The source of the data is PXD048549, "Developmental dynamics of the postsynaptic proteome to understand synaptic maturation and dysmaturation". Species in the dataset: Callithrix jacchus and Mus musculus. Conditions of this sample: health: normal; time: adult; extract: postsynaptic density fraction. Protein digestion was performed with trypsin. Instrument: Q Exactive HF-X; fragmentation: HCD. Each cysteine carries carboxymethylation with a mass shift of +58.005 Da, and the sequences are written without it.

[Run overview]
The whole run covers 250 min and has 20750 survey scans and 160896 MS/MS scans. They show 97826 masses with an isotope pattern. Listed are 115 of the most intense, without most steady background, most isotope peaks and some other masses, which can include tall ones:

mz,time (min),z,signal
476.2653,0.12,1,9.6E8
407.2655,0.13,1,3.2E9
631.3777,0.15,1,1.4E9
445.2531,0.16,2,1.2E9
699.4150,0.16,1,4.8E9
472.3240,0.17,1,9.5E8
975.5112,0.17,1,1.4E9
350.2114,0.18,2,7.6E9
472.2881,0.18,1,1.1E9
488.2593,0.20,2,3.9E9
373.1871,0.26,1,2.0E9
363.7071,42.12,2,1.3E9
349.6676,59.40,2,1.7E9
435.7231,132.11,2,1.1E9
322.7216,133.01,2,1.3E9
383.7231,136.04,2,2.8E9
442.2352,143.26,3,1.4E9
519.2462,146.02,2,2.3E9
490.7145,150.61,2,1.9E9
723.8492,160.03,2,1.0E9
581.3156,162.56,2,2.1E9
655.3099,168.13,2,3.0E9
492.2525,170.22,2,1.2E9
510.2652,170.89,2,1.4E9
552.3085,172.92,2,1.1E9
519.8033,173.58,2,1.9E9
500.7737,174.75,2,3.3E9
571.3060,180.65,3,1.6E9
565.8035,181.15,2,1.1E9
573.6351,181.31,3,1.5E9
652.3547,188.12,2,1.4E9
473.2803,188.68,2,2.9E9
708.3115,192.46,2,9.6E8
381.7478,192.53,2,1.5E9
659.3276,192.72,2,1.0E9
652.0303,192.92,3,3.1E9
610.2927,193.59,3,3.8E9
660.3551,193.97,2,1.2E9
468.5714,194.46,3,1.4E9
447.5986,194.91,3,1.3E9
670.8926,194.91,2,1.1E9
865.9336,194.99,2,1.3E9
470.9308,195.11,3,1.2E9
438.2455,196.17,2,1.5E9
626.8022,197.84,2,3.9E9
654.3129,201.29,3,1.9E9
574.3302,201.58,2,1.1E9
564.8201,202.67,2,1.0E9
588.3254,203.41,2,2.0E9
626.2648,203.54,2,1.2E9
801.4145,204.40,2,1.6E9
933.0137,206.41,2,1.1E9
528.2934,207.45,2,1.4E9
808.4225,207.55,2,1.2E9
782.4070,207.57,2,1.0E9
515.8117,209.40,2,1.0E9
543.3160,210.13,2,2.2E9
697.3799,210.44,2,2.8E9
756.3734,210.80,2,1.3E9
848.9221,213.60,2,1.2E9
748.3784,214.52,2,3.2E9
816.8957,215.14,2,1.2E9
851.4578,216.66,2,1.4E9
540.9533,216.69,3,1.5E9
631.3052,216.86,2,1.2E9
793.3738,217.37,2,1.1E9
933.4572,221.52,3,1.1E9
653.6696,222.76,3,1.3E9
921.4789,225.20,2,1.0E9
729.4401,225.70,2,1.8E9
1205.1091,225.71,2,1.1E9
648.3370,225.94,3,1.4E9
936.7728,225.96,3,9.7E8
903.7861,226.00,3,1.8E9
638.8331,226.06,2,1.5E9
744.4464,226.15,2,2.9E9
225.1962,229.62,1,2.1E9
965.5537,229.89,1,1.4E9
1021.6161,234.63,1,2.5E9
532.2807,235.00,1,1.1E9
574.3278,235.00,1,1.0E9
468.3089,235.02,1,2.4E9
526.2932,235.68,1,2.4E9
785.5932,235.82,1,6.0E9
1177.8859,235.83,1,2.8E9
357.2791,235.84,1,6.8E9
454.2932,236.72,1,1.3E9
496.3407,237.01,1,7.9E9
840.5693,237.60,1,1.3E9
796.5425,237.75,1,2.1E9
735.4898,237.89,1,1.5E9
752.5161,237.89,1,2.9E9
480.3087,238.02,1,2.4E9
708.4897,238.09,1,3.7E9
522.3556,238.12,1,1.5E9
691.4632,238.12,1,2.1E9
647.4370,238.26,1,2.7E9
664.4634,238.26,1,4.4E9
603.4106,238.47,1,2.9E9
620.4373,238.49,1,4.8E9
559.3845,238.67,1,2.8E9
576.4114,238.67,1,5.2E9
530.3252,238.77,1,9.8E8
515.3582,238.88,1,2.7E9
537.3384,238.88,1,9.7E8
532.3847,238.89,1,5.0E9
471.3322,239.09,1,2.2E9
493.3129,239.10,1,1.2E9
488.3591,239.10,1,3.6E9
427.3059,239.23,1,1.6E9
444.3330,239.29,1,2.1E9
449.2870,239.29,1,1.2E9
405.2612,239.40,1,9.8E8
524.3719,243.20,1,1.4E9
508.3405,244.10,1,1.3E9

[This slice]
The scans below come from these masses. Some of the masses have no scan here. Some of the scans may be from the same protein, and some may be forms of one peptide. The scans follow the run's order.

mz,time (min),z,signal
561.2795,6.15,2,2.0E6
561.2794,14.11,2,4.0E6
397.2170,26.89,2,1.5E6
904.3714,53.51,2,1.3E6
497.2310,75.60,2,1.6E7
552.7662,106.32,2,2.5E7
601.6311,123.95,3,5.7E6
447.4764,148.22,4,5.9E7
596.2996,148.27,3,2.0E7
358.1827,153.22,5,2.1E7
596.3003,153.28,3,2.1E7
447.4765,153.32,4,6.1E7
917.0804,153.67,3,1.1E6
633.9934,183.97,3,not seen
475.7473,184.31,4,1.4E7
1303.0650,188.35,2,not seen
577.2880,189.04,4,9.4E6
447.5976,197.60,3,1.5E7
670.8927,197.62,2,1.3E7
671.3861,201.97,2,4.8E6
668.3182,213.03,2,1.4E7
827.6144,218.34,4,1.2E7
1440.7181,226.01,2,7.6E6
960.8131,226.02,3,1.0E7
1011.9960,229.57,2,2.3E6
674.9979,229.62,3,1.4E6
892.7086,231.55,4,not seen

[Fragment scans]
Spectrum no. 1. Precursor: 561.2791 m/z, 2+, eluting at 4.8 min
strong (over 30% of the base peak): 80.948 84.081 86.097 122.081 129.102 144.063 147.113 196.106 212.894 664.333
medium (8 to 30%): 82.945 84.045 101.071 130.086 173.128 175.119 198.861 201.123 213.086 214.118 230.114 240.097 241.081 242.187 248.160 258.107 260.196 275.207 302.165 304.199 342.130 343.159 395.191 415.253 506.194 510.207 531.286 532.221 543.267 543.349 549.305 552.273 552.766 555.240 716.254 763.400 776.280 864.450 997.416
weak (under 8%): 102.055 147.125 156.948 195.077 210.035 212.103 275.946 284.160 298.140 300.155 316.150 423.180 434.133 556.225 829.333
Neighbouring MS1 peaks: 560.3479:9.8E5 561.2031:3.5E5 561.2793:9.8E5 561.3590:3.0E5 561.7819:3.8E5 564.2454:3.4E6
Possible sequences:
- QETVDCLKK, 99%
Protein: calcium/calmodulin-dependent protein kinase (CAMK2A, A0A5F4WBQ7) (or a close relative)
Identified fragments:
y1 +K 147.11
y2 +K 275.21
y4 +CL 549.31
y5 +D 664.33
y6 +V 763.40
y7 +T 864.45
b2 +QE 258.11
y1-H2O 129.10
y1-NH3 130.09
b2-H2O 240.10
b2-NH3 241.08
b3-NH3 342.13
b5-H2O 555.24
b5-NH3 556.23
b6-H2O 716.25
b7-H2O 829.33
a1 101.07
a2 230.11
p-H2O++ 552.27
p-NH3++ 552.77
int. TVD-H2O 298.14
int. TVD 316.15
Imm-E-H2O 84.05
Imm-K-NH3 84.08
Imm-L/I 86.10
Imm-E 102.06

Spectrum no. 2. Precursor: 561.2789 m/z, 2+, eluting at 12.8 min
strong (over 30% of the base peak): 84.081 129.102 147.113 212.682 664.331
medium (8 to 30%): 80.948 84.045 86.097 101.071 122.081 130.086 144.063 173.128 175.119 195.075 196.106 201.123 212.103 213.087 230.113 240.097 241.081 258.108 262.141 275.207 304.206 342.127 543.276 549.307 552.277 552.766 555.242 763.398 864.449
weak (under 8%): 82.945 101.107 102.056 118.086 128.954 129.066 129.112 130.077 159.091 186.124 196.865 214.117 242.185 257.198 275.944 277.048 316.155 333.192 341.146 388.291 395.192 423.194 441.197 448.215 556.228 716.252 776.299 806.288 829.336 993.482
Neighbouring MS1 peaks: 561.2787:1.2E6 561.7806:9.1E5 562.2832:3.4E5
Same precursor as scan 1, but 8 min later. Recurring here: scan 1's b2, y1, y2, y4, y5, y6 and y7.
Possible sequences:
- QETVDCLKK, 99%
Protein: calcium/calmodulin-dependent protein kinase (CAMK2A, A0A5F4WBQ7) (or a close relative)
Identified fragments:
y1 +K 147.11
y2 +K 275.21
y3 +L 388.29
y4 +C 549.31
y5 +D 664.33
y6 +V 763.40
y7 +T 864.45
y8 +E 993.48
b2 +QE 258.11
y1-H2O 129.10
y1-NH3 130.09
y2-H2O 257.20
b2-H2O 240.10
b2-NH3 241.08
b3-H2O 341.15
b3-NH3 342.13
b4-NH3 441.20
b5-H2O 555.24
b5-NH3 556.23
b6-H2O 716.25
b7-H2O 829.34
a1 101.07
a2 230.11
p-H2O++ 552.28
p-NH3++ 552.77
int. TV-CO 173.13
int. TV 201.12
int. LK 242.19
int. DC 277.05
Imm-E-H2O 84.05
Imm-K-NH3 84.08
Imm-L/I 86.10
Imm-K 101.11
Imm-E 102.06

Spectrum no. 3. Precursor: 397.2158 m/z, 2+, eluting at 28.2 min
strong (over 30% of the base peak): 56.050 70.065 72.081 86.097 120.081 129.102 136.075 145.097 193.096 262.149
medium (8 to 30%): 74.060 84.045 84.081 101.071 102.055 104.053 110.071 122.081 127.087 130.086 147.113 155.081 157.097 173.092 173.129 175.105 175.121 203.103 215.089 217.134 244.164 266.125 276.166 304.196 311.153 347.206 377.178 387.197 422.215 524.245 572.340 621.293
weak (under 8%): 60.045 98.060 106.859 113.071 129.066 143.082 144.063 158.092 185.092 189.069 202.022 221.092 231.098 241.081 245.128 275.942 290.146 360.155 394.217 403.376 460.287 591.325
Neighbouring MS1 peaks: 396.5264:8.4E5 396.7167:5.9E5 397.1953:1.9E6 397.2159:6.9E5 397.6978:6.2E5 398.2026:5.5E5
Possible sequences:
- TTMLATR, 75%
- other, 25%
Protein: calcium/calmodulin-dependent protein kinase (CAMK2A, A0A5F4WBQ7) (or a close relative), if the peptide is right
Identified fragments:
y1 +R 175.12
y2 +T 276.17
y3 +A 347.21
y4 +L 460.29
y5 +M 591.33
b2 +TT 203.10
y1-NH3 158.09
b2-H2O 185.09
a1 74.06
a2 175.11
Imm-L/I 86.10
Imm-M 104.05

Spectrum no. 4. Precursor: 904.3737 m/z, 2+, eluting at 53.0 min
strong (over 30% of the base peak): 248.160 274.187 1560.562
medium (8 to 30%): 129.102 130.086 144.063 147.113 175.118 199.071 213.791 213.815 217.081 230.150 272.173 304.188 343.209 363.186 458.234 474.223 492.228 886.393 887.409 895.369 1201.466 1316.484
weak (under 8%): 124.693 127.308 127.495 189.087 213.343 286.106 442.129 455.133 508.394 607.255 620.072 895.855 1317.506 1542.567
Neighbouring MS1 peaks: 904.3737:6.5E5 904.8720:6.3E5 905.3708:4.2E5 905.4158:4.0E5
Possible sequences:
- ESSESTNTTIEDEDTK + a sodium ion in place of a proton (+21.982 Da) (site open), 40%
- other, 60%
Protein: calcium/calmodulin-dependent protein kinase (CAMK2A, A0A5F4WBQ7), if the peptide is right
Identified fragments:
y1 +K 147.11
y2 +T 248.16
y3 +D 363.19
y4 +E 492.23
y5 +D 607.26
b2 +ES 217.08
b4 +SE[+21.9819] 455.13
b11 1201.47
b12 +D 1316.48
b14 +ED 1560.56
y1-H2O 129.10
y1-NH3 130.09
y2-H2O 230.15
y4-H2O 474.22
b2-H2O 199.07
b3-H2O 286.11
b14-H2O 1542.57
a2 189.09
p-H2O++ 895.37
p-NH3++ 895.86

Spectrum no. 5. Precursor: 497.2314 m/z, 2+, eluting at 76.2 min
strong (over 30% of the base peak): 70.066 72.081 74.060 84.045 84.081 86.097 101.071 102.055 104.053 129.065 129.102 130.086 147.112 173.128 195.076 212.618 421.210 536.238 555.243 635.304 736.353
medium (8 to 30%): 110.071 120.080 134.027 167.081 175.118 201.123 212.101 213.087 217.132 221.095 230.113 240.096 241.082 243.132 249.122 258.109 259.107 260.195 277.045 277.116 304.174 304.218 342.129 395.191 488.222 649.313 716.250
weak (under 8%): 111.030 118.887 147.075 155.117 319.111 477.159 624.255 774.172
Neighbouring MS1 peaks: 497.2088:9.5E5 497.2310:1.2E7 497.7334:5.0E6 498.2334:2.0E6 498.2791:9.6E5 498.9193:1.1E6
Against scan 2, this peptide measures about 128.10 Da lighter. Shared peaks include scan 2's b2 and y1. Shifted by that mass: that scan's y3 to 260.20 (y2 here), y4 to 421.21 (y3 here), y5 to 536.24 (y4 here), y6 to 635.30 (y5 here), y7 to 736.35 (y6 here).
Possible sequences:
- QETVDCLK, 99%
Protein: calcium/calmodulin-dependent protein kinase (CAMK2A, A0A5F4WBQ7) (or a close relative)
Identified fragments:
y1 +K 147.11
y2 +L 260.20
y3 +C 421.21
y4 +D 536.24
y5 +V 635.30
y6 +T 736.35
b2 +QE 258.11
y1-H2O 129.10
y1-NH3 130.09
b2-H2O 240.10
b2-NH3 241.08
b3-NH3 342.13
b5-H2O 555.24
b6-H2O 716.25
a1 101.07
a2 230.11
p-H2O++ 488.22
int. TV-CO 173.13
int. TV 201.12
Imm-V 72.08
Imm-T 74.06
Imm-E-H2O 84.05
Imm-K-NH3 84.08
Imm-L/I 86.10
Imm-E 102.06

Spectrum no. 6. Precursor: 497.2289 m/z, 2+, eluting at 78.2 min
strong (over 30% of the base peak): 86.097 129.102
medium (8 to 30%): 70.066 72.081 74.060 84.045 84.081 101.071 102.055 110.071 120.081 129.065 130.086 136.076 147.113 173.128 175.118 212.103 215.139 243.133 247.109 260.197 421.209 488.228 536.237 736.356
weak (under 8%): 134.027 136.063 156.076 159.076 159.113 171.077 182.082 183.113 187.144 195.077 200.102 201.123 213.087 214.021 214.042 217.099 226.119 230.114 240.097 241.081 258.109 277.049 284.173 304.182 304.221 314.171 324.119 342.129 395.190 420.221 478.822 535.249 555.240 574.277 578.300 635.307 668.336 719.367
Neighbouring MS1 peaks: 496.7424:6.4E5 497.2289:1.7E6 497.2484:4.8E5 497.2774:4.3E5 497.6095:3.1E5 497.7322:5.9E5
The same precursor as scan 5, but 2 min later. The peaks in common include that scan's b2, y1, y2, y3, y4, y5 and y6.
Possible sequences:
- QETVDCLK, 90%
Protein: calcium/calmodulin-dependent protein kinase (CAMK2A, A0A5F4WBQ7) (or a close relative)
Identified fragments:
y1 +K 147.11
y2 +L 260.20
y3 +C 421.21
y4 +D 536.24
y5 +V 635.31
y6 +T 736.36
b2 +QE 258.11
y1-H2O 129.10
y1-NH3 130.09
b2-H2O 240.10
b2-NH3 241.08
b3-NH3 342.13
b5-H2O 555.24
a1 101.07
a2 230.11
p-H2O++ 488.23
int. TV-CO 173.13
int. TV-H2O 183.11
int. TV 201.12
int. DC 277.05
Imm-V 72.08
Imm-T 74.06
Imm-E-H2O 84.05
Imm-K-NH3 84.08
Imm-L/I 86.10
Imm-E 102.06

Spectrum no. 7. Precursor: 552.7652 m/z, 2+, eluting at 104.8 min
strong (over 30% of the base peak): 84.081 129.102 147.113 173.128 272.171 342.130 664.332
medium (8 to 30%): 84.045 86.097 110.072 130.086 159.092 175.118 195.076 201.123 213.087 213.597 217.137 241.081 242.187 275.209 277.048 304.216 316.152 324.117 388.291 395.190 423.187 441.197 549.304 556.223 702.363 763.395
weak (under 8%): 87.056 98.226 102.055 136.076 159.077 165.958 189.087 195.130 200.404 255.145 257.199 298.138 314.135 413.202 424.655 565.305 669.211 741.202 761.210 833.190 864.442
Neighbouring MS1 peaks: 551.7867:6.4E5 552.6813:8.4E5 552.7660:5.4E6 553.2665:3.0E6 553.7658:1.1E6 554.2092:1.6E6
Relative to scan 2, the neutral mass is about 17.03 Da lighter. The peaks in common include that scan's y1, y2, y3, y4, y5, y6 and y7. Moved by the same mass: that scan's b2 to 241.08.
Possible sequences:
- [-17.0265]-QETVDCLKK, 99%
Protein: calcium/calmodulin-dependent protein kinase (CAMK2A, A0A5F4WBQ7) (or a close relative)
Identified fragments:
y1 +K 147.11
y2 +K 275.21
y3 +L 388.29
y4 +C 549.30
y5 +D 664.33
y6 +V 763.40
y7 +T 864.44
b2 +[-17.0265]-QE 241.08
b3 +T 342.13
b4 +V 441.20
b5 +D 556.22
y1-H2O 129.10
y1-NH3 130.09
y2-H2O 257.20
b3-H2O 324.12
b4-H2O 423.19
a1 84.05
a2 213.09
a3 314.14
a4 413.20
int. TV-CO 173.13
int. TV 201.12
int. LK 242.19
int. DC 277.05
Imm-K-NH3 84.08
Imm-L/I 86.10
Imm-E 102.06

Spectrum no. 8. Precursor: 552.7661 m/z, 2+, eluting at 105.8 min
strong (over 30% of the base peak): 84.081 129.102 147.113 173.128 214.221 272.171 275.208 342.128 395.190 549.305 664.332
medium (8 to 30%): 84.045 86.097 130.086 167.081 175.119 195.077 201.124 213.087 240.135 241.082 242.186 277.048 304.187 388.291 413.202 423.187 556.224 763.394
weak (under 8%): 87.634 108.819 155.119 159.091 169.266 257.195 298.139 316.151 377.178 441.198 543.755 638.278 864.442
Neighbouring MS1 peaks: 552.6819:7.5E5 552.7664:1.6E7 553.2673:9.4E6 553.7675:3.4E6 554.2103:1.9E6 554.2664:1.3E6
The same precursor as scan 7. Shared peaks include that scan's b5, y1, y2, y3, y4, y5, y6 and y7.
Possible sequences:
- [-17.0265]-QETVDCLKK, 99%
Protein: calcium/calmodulin-dependent protein kinase (CAMK2A, A0A5F4WBQ7) (or a close relative)
Identified fragments:
y1 +K 147.11
y2 +K 275.21
y3 +L 388.29
y4 +C 549.31
y5 +D 664.33
y6 +V 763.39
y7 +T 864.44
b2 +[-17.0265]-QE 241.08
b3 +T 342.13
b4 +V 441.20
b5 +D 556.22
y1-H2O 129.10
y1-NH3 130.09
y2-H2O 257.20
b4-H2O 423.19
a1 84.05
a2 213.09
a4 413.20
p-H2O++ 543.76
int. TV-CO 173.13
int. TV 201.12
int. LK 242.19
int. DC 277.05
int. TVD-H2O 298.14
int. TVD 316.15
Imm-K-NH3 84.08
Imm-L/I 86.10

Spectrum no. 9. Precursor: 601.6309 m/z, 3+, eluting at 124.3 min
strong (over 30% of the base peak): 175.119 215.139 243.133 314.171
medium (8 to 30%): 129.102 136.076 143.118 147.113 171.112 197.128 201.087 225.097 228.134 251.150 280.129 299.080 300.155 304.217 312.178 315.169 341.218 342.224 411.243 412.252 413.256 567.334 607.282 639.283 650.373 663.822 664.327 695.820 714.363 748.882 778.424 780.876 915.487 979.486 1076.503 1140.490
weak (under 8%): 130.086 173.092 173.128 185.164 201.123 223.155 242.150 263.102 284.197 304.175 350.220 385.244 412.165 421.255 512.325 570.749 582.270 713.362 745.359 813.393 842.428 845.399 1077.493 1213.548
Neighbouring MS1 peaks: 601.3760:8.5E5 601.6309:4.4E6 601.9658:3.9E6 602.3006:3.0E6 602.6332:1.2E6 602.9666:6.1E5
Possible sequences:
- LEAVLHCHQM[+15.9949]GVVHR, 99%
Protein: calcium/calmodulin-dependent protein kinase (CAMK2A, A0A5F4WBQ7) (or a close relative)
Identified fragments:
y1 +R 175.12
y2 +H 312.18
y3 +V 411.24
y5 +GV 567.33
y6 +M[+15.9949] 714.36
y7 +Q 842.43
y8 +H 979.49
y9 +C 1140.49
y9++ 570.75
y10++ +H 639.28
y11++ +L 695.82
y12++ +V 745.36
y13++ +A 780.88
y14++ +E 845.40
b2 +LE 243.13
b3 +A 314.17
y6-CH4SO 650.37
y8-CH4SO 915.49
y9-CH4SO 1076.50
y10-CH4SO++ 607.28
y11-CH4SO++ 663.82
y12-CH4SO++ 713.36
y13-CH4SO++ 748.88
a2 215.14
int. AV-CO 143.12
int. AV 171.11
int. EA-CO 173.09
int. EA 201.09
int. LH-CO 223.16
int. LH 251.15
int. AVL 284.20
int. HC 299.08
int. EAV 300.16
int. VLH 350.22
int. LHC 412.17
int. AVLH 421.26
y11-CH4SO++ iso1 664.33

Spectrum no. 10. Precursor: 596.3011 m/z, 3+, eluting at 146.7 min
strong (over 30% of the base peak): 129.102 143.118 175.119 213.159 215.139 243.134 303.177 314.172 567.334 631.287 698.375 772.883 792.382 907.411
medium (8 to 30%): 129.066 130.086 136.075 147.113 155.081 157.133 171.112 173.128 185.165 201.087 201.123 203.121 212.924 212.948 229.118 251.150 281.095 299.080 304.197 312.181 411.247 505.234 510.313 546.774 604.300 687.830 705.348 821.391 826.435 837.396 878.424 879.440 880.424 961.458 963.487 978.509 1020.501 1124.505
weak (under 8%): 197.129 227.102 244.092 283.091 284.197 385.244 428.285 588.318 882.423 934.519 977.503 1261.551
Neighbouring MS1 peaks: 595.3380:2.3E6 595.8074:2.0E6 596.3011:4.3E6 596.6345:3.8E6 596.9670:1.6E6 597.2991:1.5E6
Relative to scan 9, this peptide measures about 15.99 Da lighter. The peaks in common include scan 9's b2, b3, y1, y2, y3 and y5. Shifted by that mass, divided by the ion's charge: scan 9's y6 to 698.38, y7 to 826.44, y8 to 963.49, y9 to 1124.51, y10++ to 631.29.
Possible sequences:
- LEAVLHCHQMGVVHR, 99%
Protein: calcium/calmodulin-dependent protein kinase (CAMK2A, A0A5F4WBQ7) (or a close relative)
Identified fragments:
y1 +R 175.12
y2 +H 312.18
y3 +V 411.25
y4 +V 510.31
y5 +G 567.33
y6 +M 698.38
y7 +Q 826.44
y8 +H 963.49
y9 +C 1124.51
y10 +H 1261.55
y10++ 631.29
y11++ +L 687.83
y13++ +AV 772.88
y14++ +E 837.40
b2 +LE 243.13
b3 +A 314.17
b8 961.46
a2 215.14
int. AV-CO 143.12
int. AV 171.11
int. VL-CO 185.17
int. EA 201.09
int. VL 213.16
int. LH 251.15
int. AVL 284.20
int. HC 299.08

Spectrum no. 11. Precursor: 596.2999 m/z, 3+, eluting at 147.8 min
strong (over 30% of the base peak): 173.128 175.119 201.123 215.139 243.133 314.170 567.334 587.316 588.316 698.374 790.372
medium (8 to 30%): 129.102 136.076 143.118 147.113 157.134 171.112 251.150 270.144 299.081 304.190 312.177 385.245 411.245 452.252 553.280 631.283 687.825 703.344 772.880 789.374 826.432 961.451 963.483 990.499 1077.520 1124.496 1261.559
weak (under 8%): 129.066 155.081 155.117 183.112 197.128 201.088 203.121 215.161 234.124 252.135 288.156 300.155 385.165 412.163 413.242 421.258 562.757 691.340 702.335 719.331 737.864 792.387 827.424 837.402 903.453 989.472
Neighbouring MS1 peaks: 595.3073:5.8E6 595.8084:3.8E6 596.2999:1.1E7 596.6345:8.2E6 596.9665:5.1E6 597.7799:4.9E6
The same precursor as scan 10. Recurring here: that scan's y7, y8, y9, y10, y10++, y11++, y13++ and y14++.
Possible sequences:
- LEAVLHCHQMGVVHR, 99%
Protein: calcium/calmodulin-dependent protein kinase (CAMK2A, A0A5F4WBQ7) (or a close relative)
Identified fragments:
y1 +R 175.12
y2 +H 312.18
y3 +V 411.25
y5 +GV 567.33
y6 +M 698.37
y7 +Q 826.43
y8 +H 963.48
y9 +C 1124.50
y9++ 562.76
y10 +H 1261.56
y10++ 631.28
y11++ +L 687.83
y13++ +AV 772.88
y14++ +E 837.40
b2 +LE 243.13
b3 +A 314.17
b4 +V 413.24
b8 961.45
a2 215.14
a4 385.25
int. AV-CO 143.12
int. AV 171.11
int. EA 201.09
int. LH 251.15
int. HC 299.08
int. EAV 300.16
int. LHC 412.16

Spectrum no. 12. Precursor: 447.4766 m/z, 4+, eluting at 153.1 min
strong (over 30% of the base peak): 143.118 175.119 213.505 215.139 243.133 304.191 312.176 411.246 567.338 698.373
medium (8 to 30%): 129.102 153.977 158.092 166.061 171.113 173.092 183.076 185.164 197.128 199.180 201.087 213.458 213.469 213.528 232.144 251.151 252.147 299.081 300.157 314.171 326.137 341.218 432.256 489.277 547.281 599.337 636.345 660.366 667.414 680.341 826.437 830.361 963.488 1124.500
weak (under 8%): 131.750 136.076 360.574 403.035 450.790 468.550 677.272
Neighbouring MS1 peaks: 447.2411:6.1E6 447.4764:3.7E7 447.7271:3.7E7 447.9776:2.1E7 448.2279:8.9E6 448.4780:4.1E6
Same neutral mass as scan 11, in a different charge state, but 5 min later. The peaks in common include scan 11's y1, y2, y3, y5, y6, y7, y8 and y9.
Possible sequences:
- LEAVLHCHQMGVVHR, 99%
Protein: calcium/calmodulin-dependent protein kinase (CAMK2A, A0A5F4WBQ7) (or a close relative)
Identified fragments:
y1 +R 175.12
y2 +H 312.18
y3 +V 411.25
y5 +GV 567.34
y6 +M 698.37
y7 +Q 826.44
y8 +H 963.49
y9 +C 1124.50
b2 +LE 243.13
b3 +A 314.17
y1-NH3 158.09
a2 215.14
int. AV-CO 143.12
int. AV 171.11
int. EA-CO 173.09
int. EA-H2O 183.08
int. EA 201.09
int. LH 251.15
int. HC 299.08

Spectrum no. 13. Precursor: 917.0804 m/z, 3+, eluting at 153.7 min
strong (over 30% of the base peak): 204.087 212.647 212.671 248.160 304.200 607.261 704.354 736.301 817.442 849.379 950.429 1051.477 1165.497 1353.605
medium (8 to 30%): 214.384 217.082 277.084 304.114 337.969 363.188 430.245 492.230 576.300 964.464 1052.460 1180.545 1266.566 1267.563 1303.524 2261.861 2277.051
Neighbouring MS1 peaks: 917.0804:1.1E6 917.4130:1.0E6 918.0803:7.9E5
Possible sequences:
- KSSSSVQLM[+15.9949]ESSESTNTTIEDEDTK, 99%
Protein: calcium/calmodulin-dependent protein kinase (CAMK2A, A0A5F4WBQ7)
Identified fragments:
y2 +TK 248.16
y3 +D 363.19
y4 +E 492.23
y5 +D 607.26
y6 +E 736.30
y7 +I 849.38
y8 +T 950.43
y9 +T 1051.48
y11 +TN 1266.57
y12 +S 1353.61
b6 576.30
b7 +Q 704.35
b8 +L 817.44
b9 +M[+15.9949] 964.46
b11 +ES 1180.55
b12 +S 1267.56
int. ES 217.08
int. M[+15.9949]E 277.08
int. ESS 304.11

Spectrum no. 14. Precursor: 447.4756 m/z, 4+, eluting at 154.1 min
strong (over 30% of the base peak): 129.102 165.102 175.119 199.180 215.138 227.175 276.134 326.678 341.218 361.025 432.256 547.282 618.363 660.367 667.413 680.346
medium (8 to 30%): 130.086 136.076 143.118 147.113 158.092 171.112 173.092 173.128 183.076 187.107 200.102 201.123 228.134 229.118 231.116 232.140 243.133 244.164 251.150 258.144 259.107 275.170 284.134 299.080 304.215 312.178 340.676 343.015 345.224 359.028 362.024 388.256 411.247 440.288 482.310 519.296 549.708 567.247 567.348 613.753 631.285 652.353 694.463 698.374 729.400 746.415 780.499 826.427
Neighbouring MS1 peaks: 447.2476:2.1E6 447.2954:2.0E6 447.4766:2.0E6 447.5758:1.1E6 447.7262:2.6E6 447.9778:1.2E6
The same precursor as scan 12. The peaks in common include scan 12's b2, y1, y2, y3, y6 and y7.
Possible sequences:
- LEAVLHCHQMGVVHR, 90%
Protein: calcium/calmodulin-dependent protein kinase (CAMK2A, A0A5F4WBQ7) (or a close relative)
Identified fragments:
y1 +R 175.12
y2 +H 312.18
y3 +V 411.25
y6 +MGV 698.37
y7 +Q 826.43
y10++ +HCH 631.29
b2 +LE 243.13
y1-NH3 158.09
a2 215.14

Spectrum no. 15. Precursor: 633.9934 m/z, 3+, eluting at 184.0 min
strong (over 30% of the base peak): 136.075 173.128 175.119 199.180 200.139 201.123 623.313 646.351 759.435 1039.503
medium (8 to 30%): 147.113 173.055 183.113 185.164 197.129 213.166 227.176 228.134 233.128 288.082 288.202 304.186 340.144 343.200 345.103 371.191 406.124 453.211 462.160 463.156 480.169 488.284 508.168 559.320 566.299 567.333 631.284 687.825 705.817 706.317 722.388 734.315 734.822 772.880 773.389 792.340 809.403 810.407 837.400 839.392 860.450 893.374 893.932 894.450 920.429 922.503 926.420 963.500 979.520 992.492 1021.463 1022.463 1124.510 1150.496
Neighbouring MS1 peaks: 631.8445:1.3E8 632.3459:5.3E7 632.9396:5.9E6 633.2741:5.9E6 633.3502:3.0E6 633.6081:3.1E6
Against scan 10, the neutral mass is about 113.08 Da heavier. Recurring here: that scan's y1, y5, y8, y9, y10++, y11++, y13++ and y14++.
Possible sequences:
- ILEAVLHCHQMGVVHR, 99%
Protein: calcium/calmodulin-dependent protein kinase (CAMK2A, A0A5F4WBQ7) (or a close relative)
Identified fragments:
y1 +R 175.12
y5 567.33
y8 +HQM 963.50
y9 +C 1124.51
y10++ +H 631.28
y11++ +L 687.83
y13++ +AV 772.88
y14++ +E 837.40
y15++ +L 893.93
b2 +IL 227.18
y7-NH3 809.40
a2 199.18
y13++ iso1 773.39

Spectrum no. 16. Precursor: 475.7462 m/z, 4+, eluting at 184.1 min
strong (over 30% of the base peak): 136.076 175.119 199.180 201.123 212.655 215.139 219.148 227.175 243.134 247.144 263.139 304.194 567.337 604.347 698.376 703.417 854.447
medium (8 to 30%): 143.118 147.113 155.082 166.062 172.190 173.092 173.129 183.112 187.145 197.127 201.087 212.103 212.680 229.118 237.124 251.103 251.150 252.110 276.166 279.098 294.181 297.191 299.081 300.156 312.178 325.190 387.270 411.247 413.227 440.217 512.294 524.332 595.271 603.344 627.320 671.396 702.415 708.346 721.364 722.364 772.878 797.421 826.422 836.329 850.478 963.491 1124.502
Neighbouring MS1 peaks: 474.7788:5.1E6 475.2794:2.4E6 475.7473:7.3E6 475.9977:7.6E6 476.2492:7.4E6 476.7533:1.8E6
Same neutral mass as scan 15, in a different charge state and at about the same time. Recurring here: that scan's b2, y1, y5, y8, y9 and y13++.
Possible sequences:
- ILEAVLHCHQMGVVHR, 99%
Protein: calcium/calmodulin-dependent protein kinase (CAMK2A, A0A5F4WBQ7) (or a close relative)
Identified fragments:
y1 +R 175.12
y2 +H 312.18
y3 +V 411.25
y5 +GV 567.34
y6 +M 698.38
y8 +HQ 963.49
y9 +C 1124.50
y13++ 772.88
b2 +IL 227.18
y4-NH3++ 247.14
a2 199.18
int. EAV 300.16

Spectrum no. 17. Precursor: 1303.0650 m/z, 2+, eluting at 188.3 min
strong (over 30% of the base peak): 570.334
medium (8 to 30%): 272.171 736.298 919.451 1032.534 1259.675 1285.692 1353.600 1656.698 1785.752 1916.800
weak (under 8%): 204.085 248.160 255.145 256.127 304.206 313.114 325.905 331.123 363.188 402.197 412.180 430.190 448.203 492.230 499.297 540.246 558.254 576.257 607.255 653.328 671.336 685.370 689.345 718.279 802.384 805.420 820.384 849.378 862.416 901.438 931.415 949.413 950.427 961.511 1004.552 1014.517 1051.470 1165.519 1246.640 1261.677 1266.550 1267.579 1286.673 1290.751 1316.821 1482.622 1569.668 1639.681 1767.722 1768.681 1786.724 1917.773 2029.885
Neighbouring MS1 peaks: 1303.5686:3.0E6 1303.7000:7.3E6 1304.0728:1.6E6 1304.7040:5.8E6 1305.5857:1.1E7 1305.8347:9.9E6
Against scan 13, the neutral mass is about 144.10 Da lighter. Recurring here: that scan's y4, y5, y6, y7, y8, y9, y11 and y12.
Possible sequences:
- SSSSVQLMESSESTNTTIEDEDTK, 99%
Protein: calcium/calmodulin-dependent protein kinase (CAMK2A, A0A5F4WBQ7)
Identified fragments:
y2 +TK 248.16
y3 +D 363.19
y4 +E 492.23
y5 +D 607.26
y6 +E 736.30
y7 +I 849.38
y8 +T 950.43
y9 +T 1051.47
y10 +N 1165.52
y11 +T 1266.55
y12 +S 1353.60
y13 +E 1482.62
y14 +S 1569.67
y15 +S 1656.70
y16 +E 1785.75
y17 +M 1916.80
y18 +L 2029.89
b5 448.20
b6 +Q 576.26
b7 +L 689.35
b8 +M 820.38
b9 +E 949.41
y6-H2O 718.28
y15-NH3 1639.68
y16-H2O 1767.72
b4-H2O 331.12
b5-H2O 430.19
b6-H2O 558.25
b7-H2O 671.34
b8-H2O 802.38
b9-H2O 931.42
int. SSVQ 402.20

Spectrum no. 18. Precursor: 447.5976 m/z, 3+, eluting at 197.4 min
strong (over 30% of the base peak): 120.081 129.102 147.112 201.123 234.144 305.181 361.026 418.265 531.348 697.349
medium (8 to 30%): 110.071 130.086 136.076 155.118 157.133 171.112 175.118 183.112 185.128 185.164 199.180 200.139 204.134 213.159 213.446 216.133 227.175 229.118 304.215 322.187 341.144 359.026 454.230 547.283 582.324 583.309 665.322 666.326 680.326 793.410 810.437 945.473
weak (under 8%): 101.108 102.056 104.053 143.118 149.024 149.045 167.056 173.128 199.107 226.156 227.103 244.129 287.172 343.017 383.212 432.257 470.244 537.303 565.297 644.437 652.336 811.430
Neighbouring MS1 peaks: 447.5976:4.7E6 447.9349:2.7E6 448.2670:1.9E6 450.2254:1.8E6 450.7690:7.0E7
Possible sequences:
- DLKPENLLLASK, 99%
Protein: calcium/calmodulin-dependent protein kinase (CAMK2A, A0A5F4WBQ7) (or a close relative)
Identified fragments:
y1 +K 147.11
y2 +S 234.14
y3 +A 305.18
y4 +L 418.27
y5 +L 531.35
y6 +L 644.44
b2 +DL 229.12
b5 +KPE 583.31
b6 +N 697.35
b7 +L 810.44
y1-H2O 129.10
y1-NH3 130.09
y2-H2O 216.13
y3-H2O 287.17
b5-H2O 565.30
b6-NH3 680.33
b7-NH3 793.41
a2 201.12
int. LA-CO 157.13
int. LA 185.13
int. PE-CO 199.11
int. LL-CO 199.18
int. KP 226.16
int. PE 227.10
int. LL 227.18
int. PEN 341.14
int. PENL 454.23
Imm-K 101.11
Imm-E 102.06

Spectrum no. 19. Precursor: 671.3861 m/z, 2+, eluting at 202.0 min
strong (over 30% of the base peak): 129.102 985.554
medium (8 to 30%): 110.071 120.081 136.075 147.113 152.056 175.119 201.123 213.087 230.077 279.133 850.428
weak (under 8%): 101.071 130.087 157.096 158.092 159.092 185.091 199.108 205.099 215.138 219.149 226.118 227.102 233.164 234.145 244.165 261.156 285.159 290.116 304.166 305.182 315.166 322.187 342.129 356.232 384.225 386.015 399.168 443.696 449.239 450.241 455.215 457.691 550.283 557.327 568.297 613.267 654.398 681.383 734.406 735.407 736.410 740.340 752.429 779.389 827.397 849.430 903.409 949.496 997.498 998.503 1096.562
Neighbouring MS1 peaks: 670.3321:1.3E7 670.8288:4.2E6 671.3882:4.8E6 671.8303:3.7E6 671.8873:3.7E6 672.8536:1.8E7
Compared with scan 18, this peptide measures about 0.99 Da heavier. Recurring here: that scan's y1, y2 and y3.
Possible sequences:
- DLKPEN[+0.9840]LLLASK, 60%
- other, 40%
Protein: calcium/calmodulin-dependent protein kinase (CAMK2A, A0A5F4WBQ7) (or a close relative), if the peptide is right
Identified fragments:
y1 +K 147.11
y2 +S 234.15
y3 +A 305.18
y9 985.55
y10++ +K 557.33
y1-H2O 129.10
y1-NH3 130.09
a2 201.12

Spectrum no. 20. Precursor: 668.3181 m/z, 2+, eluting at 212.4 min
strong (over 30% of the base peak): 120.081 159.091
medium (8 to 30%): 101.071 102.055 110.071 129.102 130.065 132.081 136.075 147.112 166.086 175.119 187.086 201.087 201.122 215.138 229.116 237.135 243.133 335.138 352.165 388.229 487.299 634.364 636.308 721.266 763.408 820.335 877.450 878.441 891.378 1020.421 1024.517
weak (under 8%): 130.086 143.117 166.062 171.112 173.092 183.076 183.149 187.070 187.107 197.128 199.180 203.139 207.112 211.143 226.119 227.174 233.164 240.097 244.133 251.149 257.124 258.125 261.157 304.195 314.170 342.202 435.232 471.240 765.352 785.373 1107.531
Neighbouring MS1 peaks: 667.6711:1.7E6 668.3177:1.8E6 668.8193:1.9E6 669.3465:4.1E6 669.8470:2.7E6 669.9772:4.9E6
Possible sequences:
- IEVEGEQQAWF, 75%
- other, 25%
Protein: calcium/calmodulin-dependent protein kinase (CAMK2A, A0A5F4WBQ7), if the peptide is right
Identified fragments:
y1 +F 166.09
y2 +W 352.17
b2 +IE 243.13
b3 +V 342.20
b4 +E 471.24
b7 +GEQ 785.37
a2 215.14
Imm-Q 101.07
Imm-E 102.06
Imm-F 120.08
Imm-W 159.09

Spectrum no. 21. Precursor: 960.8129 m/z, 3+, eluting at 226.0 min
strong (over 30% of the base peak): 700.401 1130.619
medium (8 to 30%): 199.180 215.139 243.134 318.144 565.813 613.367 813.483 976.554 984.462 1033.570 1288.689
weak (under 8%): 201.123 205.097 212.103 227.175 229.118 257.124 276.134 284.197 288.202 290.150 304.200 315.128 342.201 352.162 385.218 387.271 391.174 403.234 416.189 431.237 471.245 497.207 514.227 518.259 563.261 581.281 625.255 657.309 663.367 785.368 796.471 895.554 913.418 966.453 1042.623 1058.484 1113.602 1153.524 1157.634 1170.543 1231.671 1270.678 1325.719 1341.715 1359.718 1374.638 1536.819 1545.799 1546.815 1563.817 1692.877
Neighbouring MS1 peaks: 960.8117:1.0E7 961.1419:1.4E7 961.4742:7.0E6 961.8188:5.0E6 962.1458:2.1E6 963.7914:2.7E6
Possible sequences:
- IEVEGEQQAWFGFAGTPGYLSPEVLR, 99%
Protein: calcium/calmodulin-dependent protein kinase (CAMK2A, A0A5F4WBQ7)
Identified fragments:
y2 +LR 288.20
y3 +V 387.27
y5 +PE 613.37
y6 +S 700.40
y7 +L 813.48
y8 +Y 976.55
y9 +G 1033.57
y10 +P 1130.62
y10++ 565.81
y11 +T 1231.67
y12 +G 1288.69
y13 +A 1359.72
y15 +GF 1563.82
b2 +IE 243.13
b3 +V 342.20
b4 +E 471.25
b6 +GE 657.31
b7 +Q 785.37
b8 +Q 913.42
b9 +A 984.46
b10 +W 1170.54
b12 +FG 1374.64
y10-NH3 1113.60
y12-H2O 1270.68
y13-H2O 1341.72
y15-H2O 1545.80
y16-H2O 1692.88
b9-H2O 966.45
b10-NH3 1153.52
a2 215.14
int. LS 201.12
int. FG 205.10
int. EV 229.12
int. QQ 257.12
int. GFA 276.13
int. GEQ 315.13
int. PGY 318.14
int. WFG 391.17
int. PGYLS 518.26
y15-H2O iso1 1546.82

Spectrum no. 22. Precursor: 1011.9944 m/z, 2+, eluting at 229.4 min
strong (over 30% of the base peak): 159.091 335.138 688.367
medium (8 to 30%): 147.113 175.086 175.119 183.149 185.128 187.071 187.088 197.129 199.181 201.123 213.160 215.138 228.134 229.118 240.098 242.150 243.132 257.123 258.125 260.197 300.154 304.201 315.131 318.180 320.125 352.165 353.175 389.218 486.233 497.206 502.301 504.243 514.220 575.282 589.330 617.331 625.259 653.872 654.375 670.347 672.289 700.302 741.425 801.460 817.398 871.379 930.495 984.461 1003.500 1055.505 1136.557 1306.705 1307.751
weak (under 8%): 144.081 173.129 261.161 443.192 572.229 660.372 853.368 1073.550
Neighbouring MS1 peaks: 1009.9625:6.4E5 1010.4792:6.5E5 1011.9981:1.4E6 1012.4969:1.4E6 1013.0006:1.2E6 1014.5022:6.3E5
Possible sequences:
- LADFGLAIEVEGEQQAWF, 90%
Protein: calcium/calmodulin-dependent protein kinase (CAMK2A, A0A5F4WBQ7)
Identified fragments:
y2 +WF 352.17
b2 +LA 185.13
b3 +D 300.15
b5 +FG 504.24
b6 +L 617.33
b7 +A 688.37
b8 +I 801.46
b9 +E 930.50
b5-H2O 486.23
b7-H2O 670.35
a6 589.33
a7 660.37
p-NH3++ 1003.50
int. GLA 242.15
int. GEQ 315.13
int. FGL 318.18
int. DFG 320.13
int. FGLA 389.22
int. GEQQ 443.19
Imm-W 159.09

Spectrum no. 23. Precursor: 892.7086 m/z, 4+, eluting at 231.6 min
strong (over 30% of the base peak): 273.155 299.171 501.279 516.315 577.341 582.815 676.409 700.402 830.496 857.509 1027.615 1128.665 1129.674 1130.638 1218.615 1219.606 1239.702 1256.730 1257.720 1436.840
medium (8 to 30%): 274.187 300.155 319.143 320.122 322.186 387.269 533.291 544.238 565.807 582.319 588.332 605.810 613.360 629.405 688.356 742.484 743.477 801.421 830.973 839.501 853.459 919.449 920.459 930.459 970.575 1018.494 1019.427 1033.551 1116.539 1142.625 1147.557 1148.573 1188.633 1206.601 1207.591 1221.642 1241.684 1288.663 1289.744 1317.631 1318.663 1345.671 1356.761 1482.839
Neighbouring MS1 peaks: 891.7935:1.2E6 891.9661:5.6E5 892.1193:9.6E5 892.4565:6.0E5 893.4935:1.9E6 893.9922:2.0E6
Against scan 21, this peptide measures about 687.39 Da heavier. The peaks in common include scan 21's y3, y5, y6, y9, y10, y10++ and y12.
Possible sequences:
- LADFGLAIEVEGEQQAWFGFAGTPGYLSPEVLR, 65%
- LADFGLAIEVQGEQQAWFGFAGTPGYLSPEVLR selected as M+1, 25%
Another sequence also explains some of the peaks.
Protein: calcium/calmodulin-dependent protein kinase (CAMK2A, A0A5F4WBQ7), if the peptide is right
Identified fragments for the leading candidate:
y3 +VLR 387.27
y4 +E 516.32
y5 +P 613.36
y6 +S 700.40
y9 +GYL 1033.55
y10 +P 1130.64
y10++ 565.81
y12 +GT 1288.66
b3 +LAD 300.16
b7 688.36

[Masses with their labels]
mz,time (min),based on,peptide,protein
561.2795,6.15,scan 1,QETVDCLKK,CAMK2A (or a close relative)
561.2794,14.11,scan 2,QETVDCLKK,CAMK2A (or a close relative)
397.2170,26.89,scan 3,TTMLATR (uncertain),"CAMK2A (or a close relative), if the peptide is right"
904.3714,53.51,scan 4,ESSESTNTTIEDEDTK with a sodium ion in place of a proton (+21.982 Da) (unlocalised) (only a guess),"CAMK2A, if the peptide is right"
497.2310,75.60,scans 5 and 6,QETVDCLK,CAMK2A (or a close relative)
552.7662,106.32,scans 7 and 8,[-17.0265]-QETVDCLKK,CAMK2A (or a close relative)
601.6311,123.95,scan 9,LEAVLHCHQM[+15.9949]GVVHR,CAMK2A (or a close relative)
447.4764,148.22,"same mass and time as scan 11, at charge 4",LEAVLHCHQMGVVHR,CAMK2A (or a close relative)
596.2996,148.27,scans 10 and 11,LEAVLHCHQMGVVHR,CAMK2A (or a close relative)
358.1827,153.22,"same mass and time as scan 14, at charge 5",LEAVLHCHQMGVVHR,CAMK2A (or a close relative)
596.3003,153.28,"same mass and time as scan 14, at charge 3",LEAVLHCHQMGVVHR,CAMK2A (or a close relative)
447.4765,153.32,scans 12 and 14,LEAVLHCHQMGVVHR,CAMK2A (or a close relative)
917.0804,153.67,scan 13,KSSSSVQLM[+15.9949]ESSESTNTTIEDEDTK,CAMK2A
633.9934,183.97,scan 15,ILEAVLHCHQMGVVHR,CAMK2A (or a close relative)
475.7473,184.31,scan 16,ILEAVLHCHQMGVVHR,CAMK2A (or a close relative)
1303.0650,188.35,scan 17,SSSSVQLMESSESTNTTIEDEDTK,CAMK2A
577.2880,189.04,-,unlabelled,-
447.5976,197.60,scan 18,DLKPENLLLASK,CAMK2A (or a close relative)
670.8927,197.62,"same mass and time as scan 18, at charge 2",DLKPENLLLASK,CAMK2A (or a close relative)
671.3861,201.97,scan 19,DLKPEN[+0.9840]LLLASK (uncertain),"CAMK2A (or a close relative), if the peptide is right"
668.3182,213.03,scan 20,IEVEGEQQAWF (uncertain),"CAMK2A, if the peptide is right"
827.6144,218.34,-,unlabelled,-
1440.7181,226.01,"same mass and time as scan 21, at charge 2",IEVEGEQQAWFGFAGTPGYLSPEVLR,CAMK2A
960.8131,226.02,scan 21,IEVEGEQQAWFGFAGTPGYLSPEVLR,CAMK2A
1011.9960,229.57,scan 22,LADFGLAIEVEGEQQAWF,CAMK2A
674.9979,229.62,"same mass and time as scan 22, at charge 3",LADFGLAIEVEGEQQAWF,CAMK2A
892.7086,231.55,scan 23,LADFGLAIEVEGEQQAWFGFAGTPGYLSPEVLR (uncertain),"CAMK2A, if the peptide is right"

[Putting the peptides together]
- Scans 1, 2, 5, 6, 7, 8, 9, 10, 11, 12, 13, 14, 15, 16, 17, 18, 21 and 22: 9 peptides of calcium/calmodulin-dependent protein kinase (CAMK2A, A0A5F4WBQ7). These scans cover residues 244-271, 279-311, 409-417 and 456-480 of its 614 residues. 5 of the peptides could also come from a close relative. Scans 3, 4, 19, 20 and 23 may belong here too.